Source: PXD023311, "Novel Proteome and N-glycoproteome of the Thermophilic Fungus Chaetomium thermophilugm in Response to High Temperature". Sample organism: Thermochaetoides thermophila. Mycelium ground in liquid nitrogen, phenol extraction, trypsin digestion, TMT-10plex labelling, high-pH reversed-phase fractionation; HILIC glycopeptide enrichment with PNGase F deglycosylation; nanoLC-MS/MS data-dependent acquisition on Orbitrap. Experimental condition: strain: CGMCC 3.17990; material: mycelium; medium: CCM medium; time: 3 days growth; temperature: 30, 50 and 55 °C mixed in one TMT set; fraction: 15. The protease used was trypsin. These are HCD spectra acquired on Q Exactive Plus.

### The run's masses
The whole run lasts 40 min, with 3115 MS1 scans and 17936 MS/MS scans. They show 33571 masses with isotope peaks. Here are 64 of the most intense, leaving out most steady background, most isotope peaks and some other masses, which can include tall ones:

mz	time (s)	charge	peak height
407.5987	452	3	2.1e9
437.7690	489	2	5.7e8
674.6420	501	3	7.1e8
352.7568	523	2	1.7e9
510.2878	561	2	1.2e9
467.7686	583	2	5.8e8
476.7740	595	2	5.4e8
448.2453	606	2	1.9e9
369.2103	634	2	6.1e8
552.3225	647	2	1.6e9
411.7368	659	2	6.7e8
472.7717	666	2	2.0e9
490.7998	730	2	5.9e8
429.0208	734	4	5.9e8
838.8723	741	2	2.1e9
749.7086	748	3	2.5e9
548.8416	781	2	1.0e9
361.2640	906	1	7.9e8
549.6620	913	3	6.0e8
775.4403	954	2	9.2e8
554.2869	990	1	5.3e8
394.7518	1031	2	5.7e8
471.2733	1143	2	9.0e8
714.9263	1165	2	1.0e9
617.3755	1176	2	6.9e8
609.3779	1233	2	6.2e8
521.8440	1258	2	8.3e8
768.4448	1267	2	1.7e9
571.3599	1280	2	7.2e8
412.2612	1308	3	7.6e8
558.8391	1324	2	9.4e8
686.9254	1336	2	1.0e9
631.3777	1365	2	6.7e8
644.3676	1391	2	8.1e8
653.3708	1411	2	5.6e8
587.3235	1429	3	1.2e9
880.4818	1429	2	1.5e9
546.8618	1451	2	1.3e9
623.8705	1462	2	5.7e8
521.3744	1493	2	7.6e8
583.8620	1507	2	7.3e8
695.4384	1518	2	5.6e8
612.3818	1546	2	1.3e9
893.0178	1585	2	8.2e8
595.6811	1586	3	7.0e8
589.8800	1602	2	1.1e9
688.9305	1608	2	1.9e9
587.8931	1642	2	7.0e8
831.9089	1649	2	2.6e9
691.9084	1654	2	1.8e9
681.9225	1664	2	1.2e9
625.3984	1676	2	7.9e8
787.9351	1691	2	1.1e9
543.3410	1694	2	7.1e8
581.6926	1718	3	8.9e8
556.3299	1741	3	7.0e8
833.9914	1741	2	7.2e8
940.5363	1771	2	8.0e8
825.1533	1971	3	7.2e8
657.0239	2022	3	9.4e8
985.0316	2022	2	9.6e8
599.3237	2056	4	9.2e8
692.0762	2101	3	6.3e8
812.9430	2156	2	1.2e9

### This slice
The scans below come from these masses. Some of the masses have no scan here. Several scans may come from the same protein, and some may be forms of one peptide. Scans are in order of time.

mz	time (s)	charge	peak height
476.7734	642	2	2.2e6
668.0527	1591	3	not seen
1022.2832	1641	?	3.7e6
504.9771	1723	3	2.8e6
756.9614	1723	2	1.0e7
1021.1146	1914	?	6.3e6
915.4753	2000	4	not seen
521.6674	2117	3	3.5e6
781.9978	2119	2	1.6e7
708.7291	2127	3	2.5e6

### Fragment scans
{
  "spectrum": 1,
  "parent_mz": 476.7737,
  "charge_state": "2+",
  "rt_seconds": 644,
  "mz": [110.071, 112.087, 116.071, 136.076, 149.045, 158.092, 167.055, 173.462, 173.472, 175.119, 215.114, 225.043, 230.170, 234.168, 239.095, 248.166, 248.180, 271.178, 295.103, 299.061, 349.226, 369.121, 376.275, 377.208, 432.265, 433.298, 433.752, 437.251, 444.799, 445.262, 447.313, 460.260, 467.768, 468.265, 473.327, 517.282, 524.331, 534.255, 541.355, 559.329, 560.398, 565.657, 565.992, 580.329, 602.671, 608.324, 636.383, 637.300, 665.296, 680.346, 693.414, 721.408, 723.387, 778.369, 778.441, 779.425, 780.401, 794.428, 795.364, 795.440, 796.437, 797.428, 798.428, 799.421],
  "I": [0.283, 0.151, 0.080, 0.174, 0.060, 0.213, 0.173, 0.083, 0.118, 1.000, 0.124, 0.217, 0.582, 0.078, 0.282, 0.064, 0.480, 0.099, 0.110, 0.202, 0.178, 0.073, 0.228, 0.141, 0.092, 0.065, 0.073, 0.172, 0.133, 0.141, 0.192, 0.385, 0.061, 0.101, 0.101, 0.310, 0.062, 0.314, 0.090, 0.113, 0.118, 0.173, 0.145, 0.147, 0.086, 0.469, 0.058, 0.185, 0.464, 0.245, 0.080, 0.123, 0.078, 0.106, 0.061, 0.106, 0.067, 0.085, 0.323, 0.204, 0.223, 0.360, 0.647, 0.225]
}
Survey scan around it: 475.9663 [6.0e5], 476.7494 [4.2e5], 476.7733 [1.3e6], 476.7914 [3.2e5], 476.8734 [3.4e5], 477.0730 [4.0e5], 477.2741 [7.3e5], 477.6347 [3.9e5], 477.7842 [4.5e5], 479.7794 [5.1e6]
Annotated peaks: 175.119 (y1 +R) | 445.262 (b3 +[TMT6plex]-GTG) | 608.324 (b4 +Y) | 721.408 (b5 +I) | 158.092 (y1-17) | 215.114 (y2-17) | 580.329 (a4) | 693.414 (a5) | 467.768 (precursor-18(2+)) | 468.265 (precursor-17(2+)) | 112.087 (imm. R-17) | 136.076 (imm. Y) | 230.170 (cleaved tag)
Likeliest peptide: [TMT6plex]-GTGYIGR, probability 0.95
Source protein: Probable dipeptidyl-aminopeptidase B (CTHT_0073090, G0SHR4, Chaetomium thermophilum)

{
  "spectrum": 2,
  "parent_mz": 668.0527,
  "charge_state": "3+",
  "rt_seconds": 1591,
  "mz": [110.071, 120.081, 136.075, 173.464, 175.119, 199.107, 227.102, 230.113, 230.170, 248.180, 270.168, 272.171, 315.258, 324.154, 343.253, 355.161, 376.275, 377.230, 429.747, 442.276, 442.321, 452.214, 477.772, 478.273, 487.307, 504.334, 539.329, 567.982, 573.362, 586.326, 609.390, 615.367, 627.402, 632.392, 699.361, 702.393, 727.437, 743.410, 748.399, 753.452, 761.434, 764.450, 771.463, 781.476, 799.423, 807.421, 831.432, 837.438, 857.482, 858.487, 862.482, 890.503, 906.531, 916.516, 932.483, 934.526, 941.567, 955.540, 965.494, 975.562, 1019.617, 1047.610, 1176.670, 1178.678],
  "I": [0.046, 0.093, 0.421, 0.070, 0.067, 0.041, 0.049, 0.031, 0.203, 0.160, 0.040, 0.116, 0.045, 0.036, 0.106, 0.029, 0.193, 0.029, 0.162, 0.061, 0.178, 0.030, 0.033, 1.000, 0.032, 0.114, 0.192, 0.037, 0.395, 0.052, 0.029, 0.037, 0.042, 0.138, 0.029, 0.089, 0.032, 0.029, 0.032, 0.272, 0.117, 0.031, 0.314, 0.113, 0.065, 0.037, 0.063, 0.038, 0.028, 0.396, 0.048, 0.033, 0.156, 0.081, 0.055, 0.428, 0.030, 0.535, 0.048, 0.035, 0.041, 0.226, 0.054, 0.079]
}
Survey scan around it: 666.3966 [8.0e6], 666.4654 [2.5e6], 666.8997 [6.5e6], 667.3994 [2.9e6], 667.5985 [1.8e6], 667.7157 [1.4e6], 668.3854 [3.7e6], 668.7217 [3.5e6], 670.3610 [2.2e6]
Annotated peaks: 376.275 (y1 +K[TMT6plex]) | 504.334 (y2 +Q) | 632.392 (y3 +Q) | 761.434 (y4 +E) | 858.487 (y5 +P) | 429.747 (y5(2+)) | 955.540 (y6 +P) | 478.273 (y6(2+)) | 343.253 (b1 +[TMT6plex]-I) | 442.321 (b2 +V) | 573.362 (b3 +M) | 771.463 (b5 +PT) | 934.526 (b6 +Y) | 1047.610 (b7 +L) | 487.307 (y2-17) | 615.367 (y3-17) | 753.452 (b5-18) | 916.516 (b6-18) | 315.258 (a1) | 906.531 (a6) | 1019.617 (a7) | 199.107 (int PT) | 227.102 (int PE) | 324.154 (int PPE) | 355.161 (int PEQ) | 452.214 (int PPEQ) | 136.075 (imm. Y) | 230.170 (cleaved tag)
Likeliest peptide: [TMT6plex]-IVMPTYLPPEQQK[TMT6plex], probability 0.99
Source protein: Uncharacterized protein (CTHT_0069900, G0SHG1, Chaetomium thermophilum)

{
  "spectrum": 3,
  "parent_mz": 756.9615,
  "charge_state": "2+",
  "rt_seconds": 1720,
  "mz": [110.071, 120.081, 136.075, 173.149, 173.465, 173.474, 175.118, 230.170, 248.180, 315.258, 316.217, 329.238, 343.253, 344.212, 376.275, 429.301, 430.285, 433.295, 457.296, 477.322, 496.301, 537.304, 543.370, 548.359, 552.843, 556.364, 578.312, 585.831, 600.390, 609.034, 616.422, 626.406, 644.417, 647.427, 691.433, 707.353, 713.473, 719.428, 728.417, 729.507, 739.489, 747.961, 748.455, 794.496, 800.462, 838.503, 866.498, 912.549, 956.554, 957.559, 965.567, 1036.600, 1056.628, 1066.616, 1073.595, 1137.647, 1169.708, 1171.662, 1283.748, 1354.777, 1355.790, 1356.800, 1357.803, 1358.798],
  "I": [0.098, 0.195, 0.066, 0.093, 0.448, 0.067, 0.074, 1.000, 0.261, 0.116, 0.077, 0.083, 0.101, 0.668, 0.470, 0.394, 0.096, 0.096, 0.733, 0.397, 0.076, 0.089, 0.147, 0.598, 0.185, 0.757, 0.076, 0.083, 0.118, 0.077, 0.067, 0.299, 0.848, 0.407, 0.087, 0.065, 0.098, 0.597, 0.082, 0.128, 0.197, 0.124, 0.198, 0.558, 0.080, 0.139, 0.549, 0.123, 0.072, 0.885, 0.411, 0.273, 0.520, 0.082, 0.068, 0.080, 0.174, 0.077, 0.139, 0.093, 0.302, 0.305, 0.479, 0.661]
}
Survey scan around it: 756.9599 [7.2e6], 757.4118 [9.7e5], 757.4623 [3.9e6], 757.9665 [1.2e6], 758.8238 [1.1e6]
Annotated peaks: 376.275 (y1 +K[TMT6plex]) | 477.322 (y2 +T) | 548.359 (y3 +A) | 647.427 (y4 +V) | 794.496 (y5 +F) | 957.559 (y6 +Y) | 1056.628 (y7 +V) | 1169.708 (y8 +I) | 344.212 (b1 +[TMT6plex]-N) | 457.296 (b2 +I) | 556.364 (b3 +V) | 719.428 (b4 +Y) | 866.498 (b5 +F) | 965.567 (b6 +V) | 1036.600 (b7 +A) | 1137.647 (b8 +T) | 316.217 (a1) | 429.301 (a2) | 691.433 (a4) | 838.503 (a5) | 747.961 (precursor-18(2+)) | 748.455 (precursor-17(2+)) | 120.081 (imm. F) | 136.075 (imm. Y) | 230.170 (cleaved tag)
Likeliest peptide: [TMT6plex]-NIVYFVATK[TMT6plex], probability 0.99
Source protein: Probable dipeptidyl-aminopeptidase B (CTHT_0073090, G0SHR4, Chaetomium thermophilum)

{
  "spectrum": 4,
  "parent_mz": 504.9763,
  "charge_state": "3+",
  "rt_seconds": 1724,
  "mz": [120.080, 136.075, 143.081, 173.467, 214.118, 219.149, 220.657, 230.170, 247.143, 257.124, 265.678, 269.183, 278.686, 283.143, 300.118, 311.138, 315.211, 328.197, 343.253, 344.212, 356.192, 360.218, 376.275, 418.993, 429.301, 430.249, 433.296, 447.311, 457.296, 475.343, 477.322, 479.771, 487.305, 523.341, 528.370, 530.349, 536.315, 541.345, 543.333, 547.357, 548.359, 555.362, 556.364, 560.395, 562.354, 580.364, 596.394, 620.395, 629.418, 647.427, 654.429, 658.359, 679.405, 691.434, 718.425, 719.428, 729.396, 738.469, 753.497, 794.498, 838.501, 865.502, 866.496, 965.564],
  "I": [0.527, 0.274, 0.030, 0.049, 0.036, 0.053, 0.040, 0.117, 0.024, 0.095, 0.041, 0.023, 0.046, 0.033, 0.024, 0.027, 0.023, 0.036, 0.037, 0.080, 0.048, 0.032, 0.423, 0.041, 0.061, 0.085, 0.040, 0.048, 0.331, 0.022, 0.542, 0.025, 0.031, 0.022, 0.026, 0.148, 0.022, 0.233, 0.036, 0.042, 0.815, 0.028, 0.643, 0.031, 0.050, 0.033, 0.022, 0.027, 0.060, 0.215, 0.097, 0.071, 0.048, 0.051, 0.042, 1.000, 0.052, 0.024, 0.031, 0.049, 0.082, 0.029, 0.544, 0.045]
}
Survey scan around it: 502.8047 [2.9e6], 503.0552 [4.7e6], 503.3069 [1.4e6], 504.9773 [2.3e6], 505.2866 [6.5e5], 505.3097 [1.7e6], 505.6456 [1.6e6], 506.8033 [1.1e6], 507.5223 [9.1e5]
Same neutral mass as scan 3, in a different charge state and at about the same time. Recurring here: scan 3's b4, b5, b6, y1, y2, y3, y4 and y5.
Annotated peaks: 376.275 (y1 +K[TMT6plex]) | 477.322 (y2 +T) | 548.359 (y3 +A) | 647.427 (y4 +V) | 794.498 (y5 +F) | 344.212 (b1 +[TMT6plex]-N) | 457.296 (b2 +I) | 556.364 (b3 +V) | 719.428 (b4 +Y) | 866.496 (b5 +F) | 965.564 (b6 +V) | 530.349 (y3-18) | 265.678 (y3-18(2+)) | 629.418 (y4-18) | 315.211 (y4-18(2+)) | 429.301 (a2) | 528.370 (a3) | 691.434 (a4) | 838.501 (a5) | 219.149 (int FV-28) | 247.143 (int FV) | 283.143 (int YF-28) | 311.138 (int YF) | 120.080 (imm. F) | 136.075 (imm. Y) | 230.170 (cleaved tag)
Likeliest peptide: [TMT6plex]-NIVYFVATK[TMT6plex], probability 0.99
Source protein: Probable dipeptidyl-aminopeptidase B (CTHT_0073090, G0SHR4, Chaetomium thermophilum)

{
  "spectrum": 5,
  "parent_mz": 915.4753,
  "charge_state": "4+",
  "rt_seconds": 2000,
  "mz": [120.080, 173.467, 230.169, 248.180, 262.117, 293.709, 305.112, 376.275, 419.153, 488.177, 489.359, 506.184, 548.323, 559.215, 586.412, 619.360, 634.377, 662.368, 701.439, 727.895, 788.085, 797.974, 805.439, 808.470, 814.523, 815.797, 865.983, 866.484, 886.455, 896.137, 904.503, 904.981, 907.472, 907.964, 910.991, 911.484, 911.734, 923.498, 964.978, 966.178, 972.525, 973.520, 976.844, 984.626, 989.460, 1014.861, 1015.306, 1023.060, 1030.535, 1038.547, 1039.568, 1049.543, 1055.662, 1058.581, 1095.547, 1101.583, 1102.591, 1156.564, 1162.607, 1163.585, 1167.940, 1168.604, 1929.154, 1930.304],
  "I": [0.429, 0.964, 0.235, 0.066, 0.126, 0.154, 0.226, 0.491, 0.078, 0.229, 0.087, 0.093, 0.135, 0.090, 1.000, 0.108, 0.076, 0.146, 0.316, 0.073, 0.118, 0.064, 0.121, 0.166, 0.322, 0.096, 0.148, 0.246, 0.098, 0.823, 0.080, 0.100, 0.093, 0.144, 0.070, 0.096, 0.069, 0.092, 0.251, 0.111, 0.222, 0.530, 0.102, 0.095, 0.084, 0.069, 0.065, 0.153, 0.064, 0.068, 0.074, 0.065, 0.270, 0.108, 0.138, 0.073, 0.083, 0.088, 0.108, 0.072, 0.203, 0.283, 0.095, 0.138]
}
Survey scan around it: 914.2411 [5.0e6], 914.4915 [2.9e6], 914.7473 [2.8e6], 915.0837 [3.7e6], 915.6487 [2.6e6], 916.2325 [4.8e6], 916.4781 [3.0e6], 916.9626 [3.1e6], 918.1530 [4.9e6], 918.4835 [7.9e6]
Annotated peaks: 376.275 (y1 +K[TMT6plex]) | 548.323 (y3 +GD) | 619.360 (y4 +A) | 805.439 (y5 +W) | 904.503 (y6 +V) | 808.470 (y12(2+)) | 865.983 (y13(2+) +D) | 923.498 (y14(2+) +D) | 896.137 (y21(3+)) | 662.368 (b4) | 973.520 (b7 +PVD) | 727.895 (b11(2+)) | 907.472 (b14(2+) +FPD) | 964.978 (b15(2+) +D) | 634.377 (a4) | 120.080 (imm. F) | 230.169 (cleaved tag) | 866.484 (y13(2+) 13C)
Likeliest peptide: [TMT6plex]-GEVFPVDIPDRFPDDDRLITEVVWAGDK[TMT6plex], probability 0.90
Source protein: Probable dipeptidyl-aminopeptidase B (CTHT_0073090, G0SHR4, Chaetomium thermophilum)

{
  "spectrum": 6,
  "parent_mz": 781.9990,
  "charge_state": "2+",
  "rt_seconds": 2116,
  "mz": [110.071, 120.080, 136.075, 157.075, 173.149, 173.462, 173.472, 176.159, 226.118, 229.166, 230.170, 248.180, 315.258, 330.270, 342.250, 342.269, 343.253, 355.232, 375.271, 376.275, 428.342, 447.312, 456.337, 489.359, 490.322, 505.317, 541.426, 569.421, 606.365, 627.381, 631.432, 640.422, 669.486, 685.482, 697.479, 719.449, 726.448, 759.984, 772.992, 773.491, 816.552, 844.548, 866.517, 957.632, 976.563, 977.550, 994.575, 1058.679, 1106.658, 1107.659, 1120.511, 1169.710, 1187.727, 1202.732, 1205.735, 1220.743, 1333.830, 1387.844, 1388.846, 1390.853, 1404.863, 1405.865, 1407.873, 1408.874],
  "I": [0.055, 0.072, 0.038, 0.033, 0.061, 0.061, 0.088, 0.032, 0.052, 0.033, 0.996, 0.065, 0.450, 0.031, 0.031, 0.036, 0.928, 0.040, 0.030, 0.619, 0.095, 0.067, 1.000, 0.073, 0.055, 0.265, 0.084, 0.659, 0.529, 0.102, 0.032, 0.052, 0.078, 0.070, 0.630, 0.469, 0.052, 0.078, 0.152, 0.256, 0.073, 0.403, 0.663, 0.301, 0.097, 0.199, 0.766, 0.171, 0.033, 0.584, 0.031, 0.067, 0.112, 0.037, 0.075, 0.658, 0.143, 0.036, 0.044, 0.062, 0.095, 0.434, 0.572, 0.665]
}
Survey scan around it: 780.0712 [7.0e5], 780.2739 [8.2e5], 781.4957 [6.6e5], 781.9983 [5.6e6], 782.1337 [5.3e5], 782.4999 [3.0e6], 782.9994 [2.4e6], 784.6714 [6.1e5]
Annotated peaks: 376.275 (y1 +K[TMT6plex]) | 505.317 (y2 +E) | 606.365 (y3 +T) | 719.449 (y4 +L) | 866.517 (y5 +F) | 994.575 (y6 +Q) | 1107.659 (y7 +I) | 1220.743 (y8 +L) | 343.253 (b1 +[TMT6plex]-I) | 456.337 (b2 +L) | 569.421 (b3 +I) | 697.479 (b4 +Q) | 844.548 (b5 +F) | 957.632 (b6 +L) | 1058.679 (b7 +T) | 1187.727 (b8 +E) | 976.563 (y6-18) | 977.550 (y6-17) | 1202.732 (y8-18) | 1169.710 (b8-18) | 315.258 (a1) | 428.342 (a2) | 541.426 (a3) | 669.486 (a4) | 816.552 (a5) | 772.992 (precursor-18(2+)) | 773.491 (precursor-17(2+)) | 355.232 (int LIQ) | 120.080 (imm. F) | 230.170 (cleaved tag)
Likeliest peptide: [TMT6plex]-ILIQFLTEK[TMT6plex], probability 0.99
Source protein: U4/U6 snRNA-associated-splicing factor PRP24 (CTHT_0047040, G0S9S9, Chaetomium thermophilum)

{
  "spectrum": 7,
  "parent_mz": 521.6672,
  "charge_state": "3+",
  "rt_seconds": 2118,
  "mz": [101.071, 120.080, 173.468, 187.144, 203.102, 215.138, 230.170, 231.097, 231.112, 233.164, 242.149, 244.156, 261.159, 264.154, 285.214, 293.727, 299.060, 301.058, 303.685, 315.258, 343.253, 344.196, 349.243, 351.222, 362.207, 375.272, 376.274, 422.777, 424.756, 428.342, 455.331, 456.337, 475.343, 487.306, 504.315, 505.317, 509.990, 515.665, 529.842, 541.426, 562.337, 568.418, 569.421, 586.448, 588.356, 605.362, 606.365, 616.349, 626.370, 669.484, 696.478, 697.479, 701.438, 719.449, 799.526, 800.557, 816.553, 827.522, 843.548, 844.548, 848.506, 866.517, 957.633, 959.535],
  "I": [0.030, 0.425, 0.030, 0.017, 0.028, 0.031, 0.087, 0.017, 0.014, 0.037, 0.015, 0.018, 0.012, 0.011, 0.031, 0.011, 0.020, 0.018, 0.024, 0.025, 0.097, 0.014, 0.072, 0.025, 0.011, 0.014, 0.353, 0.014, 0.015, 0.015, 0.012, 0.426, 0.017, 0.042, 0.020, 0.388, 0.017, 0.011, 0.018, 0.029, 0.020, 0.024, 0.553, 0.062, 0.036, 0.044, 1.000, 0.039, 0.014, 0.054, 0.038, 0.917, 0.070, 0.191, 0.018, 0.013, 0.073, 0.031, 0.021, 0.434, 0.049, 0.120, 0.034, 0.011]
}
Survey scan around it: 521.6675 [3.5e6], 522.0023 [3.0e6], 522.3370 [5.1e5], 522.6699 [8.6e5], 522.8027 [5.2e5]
The same neutral mass as scan 6, at another charge and at about the same time. The peaks in common include scan 6's b4, b5, b6, y1, y2, y3, y4 and y5.
Annotated peaks: 376.274 (y1 +K[TMT6plex]) | 505.317 (y2 +E) | 606.365 (y3 +T) | 303.685 (y3(2+)) | 719.449 (y4 +L) | 866.517 (y5 +F) | 343.253 (b1 +[TMT6plex]-I) | 456.337 (b2 +L) | 569.421 (b3 +I) | 697.479 (b4 +Q) | 844.548 (b5 +F) | 957.633 (b6 +L) | 487.306 (y2-18) | 244.156 (y2-18(2+)) | 588.356 (y3-18) | 701.438 (y4-18) | 351.222 (y4-18(2+)) | 848.506 (y5-18) | 424.756 (y5-18(2+)) | 827.522 (b5-17) | 315.258 (a1) | 428.342 (a2) | 541.426 (a3) | 669.484 (a4) | 816.553 (a5) | 515.665 (precursor-18(3+)) | 187.144 (int LT-28) | 203.102 (int TE-28) | 215.138 (int LT) | 231.097 (int TE) | 233.164 (int FL-28) | 242.149 (int IQ) | 261.159 (int FL) | 344.196 (int FLT-18) | 362.207 (int FLT) | 101.071 (imm. Q) | 120.080 (imm. F) | 230.170 (cleaved tag)
Likeliest peptide: [TMT6plex]-ILIQFLTEK[TMT6plex], probability 0.99
Source protein: U4/U6 snRNA-associated-splicing factor PRP24 (CTHT_0047040, G0S9S9, Chaetomium thermophilum)

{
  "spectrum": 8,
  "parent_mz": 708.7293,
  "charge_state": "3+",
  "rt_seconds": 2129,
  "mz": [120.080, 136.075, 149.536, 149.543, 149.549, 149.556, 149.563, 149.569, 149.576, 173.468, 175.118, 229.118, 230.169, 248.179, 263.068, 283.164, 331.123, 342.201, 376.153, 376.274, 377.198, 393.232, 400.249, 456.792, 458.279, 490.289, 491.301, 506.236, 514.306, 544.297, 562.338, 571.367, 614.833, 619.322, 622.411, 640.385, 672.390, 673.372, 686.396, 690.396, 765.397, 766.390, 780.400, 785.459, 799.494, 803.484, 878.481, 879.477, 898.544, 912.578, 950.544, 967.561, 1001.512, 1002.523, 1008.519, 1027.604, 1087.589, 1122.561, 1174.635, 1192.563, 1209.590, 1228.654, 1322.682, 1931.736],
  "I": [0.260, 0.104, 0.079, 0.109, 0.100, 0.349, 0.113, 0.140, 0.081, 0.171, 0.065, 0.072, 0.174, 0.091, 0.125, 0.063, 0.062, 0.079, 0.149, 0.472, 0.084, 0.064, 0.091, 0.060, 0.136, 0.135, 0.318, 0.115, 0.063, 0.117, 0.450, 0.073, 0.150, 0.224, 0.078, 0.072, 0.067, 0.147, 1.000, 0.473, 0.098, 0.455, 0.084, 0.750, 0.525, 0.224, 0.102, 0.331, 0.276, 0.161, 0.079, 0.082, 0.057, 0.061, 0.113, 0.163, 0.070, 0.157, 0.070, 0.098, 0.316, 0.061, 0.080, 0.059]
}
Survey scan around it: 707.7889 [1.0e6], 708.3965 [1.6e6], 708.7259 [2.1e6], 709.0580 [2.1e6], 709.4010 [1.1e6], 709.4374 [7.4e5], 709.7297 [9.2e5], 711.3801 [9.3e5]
Annotated peaks: 376.274 (y1 +K[TMT6plex]) | 491.301 (y2 +D) | 562.338 (y3 +A) | 690.396 (y4 +Q) | 803.484 (y5 +L) | 950.544 (y6 +F) | 490.289 (b2 +[TMT6plex]-M[Oxidation]L) | 799.494 (b5 +PVI) | 912.578 (b6 +L) | 1027.604 (b7 +D) | 1174.635 (b8 +M[Oxidation]) | 672.390 (y4-18) | 673.372 (y4-17) | 622.411 (b4-64) | 342.201 (int ILD) | 376.153 (int LDM[Oxidation]) | 120.080 (imm. F) | 230.169 (cleaved tag)
Likeliest peptide: [TMT6plex]-M[Oxidation]LPVILDM[Oxidation]FLQADK[TMT6plex], probability 0.99
Source protein: Uncharacterized protein (CTHT_0069900, G0SHG1, Chaetomium thermophilum)

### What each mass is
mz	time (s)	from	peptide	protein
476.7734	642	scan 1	[TMT6plex]-GTGYIGR	Probable dipeptidyl-aminopeptidase B (G0SHR4)
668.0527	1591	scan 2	[TMT6plex]-IVMPTYLPPEQQK[TMT6plex]	Uncharacterized protein (G0SHG1)
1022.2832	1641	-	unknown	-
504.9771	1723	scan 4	[TMT6plex]-NIVYFVATK[TMT6plex]	Probable dipeptidyl-aminopeptidase B (G0SHR4)
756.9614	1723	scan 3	[TMT6plex]-NIVYFVATK[TMT6plex]	Probable dipeptidyl-aminopeptidase B (G0SHR4)
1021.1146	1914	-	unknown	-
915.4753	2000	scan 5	[TMT6plex]-GEVFPVDIPDRFPDDDRLITEVVWAGDK[TMT6plex]	Probable dipeptidyl-aminopeptidase B (G0SHR4)
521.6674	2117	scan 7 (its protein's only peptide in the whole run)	[TMT6plex]-ILIQFLTEK[TMT6plex]	U4/U6 snRNA-associated-splicing factor PRP24 (G0S9S9) (rests on one peptide)
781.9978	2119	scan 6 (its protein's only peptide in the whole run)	[TMT6plex]-ILIQFLTEK[TMT6plex]	U4/U6 snRNA-associated-splicing factor PRP24 (G0S9S9) (rests on one peptide)
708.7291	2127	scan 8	[TMT6plex]-M[Oxidation]LPVILDM[Oxidation]FLQADK[TMT6plex]	Uncharacterized protein (G0SHG1)

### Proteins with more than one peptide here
- Scans 1, 3, 4 and 5: 3 peptides of Probable dipeptidyl-aminopeptidase B (CTHT_0073090, G0SHR4, Chaetomium thermophilum). These scans cover residues 419-446, 554-562 and 719-725 of its 923 residues.
- Scans 2 and 8: 2 peptides of Uncharacterized protein (CTHT_0069900, G0SHG1, Chaetomium thermophilum). These scans cover residues 67-79 and 168-181 of its 394 residues.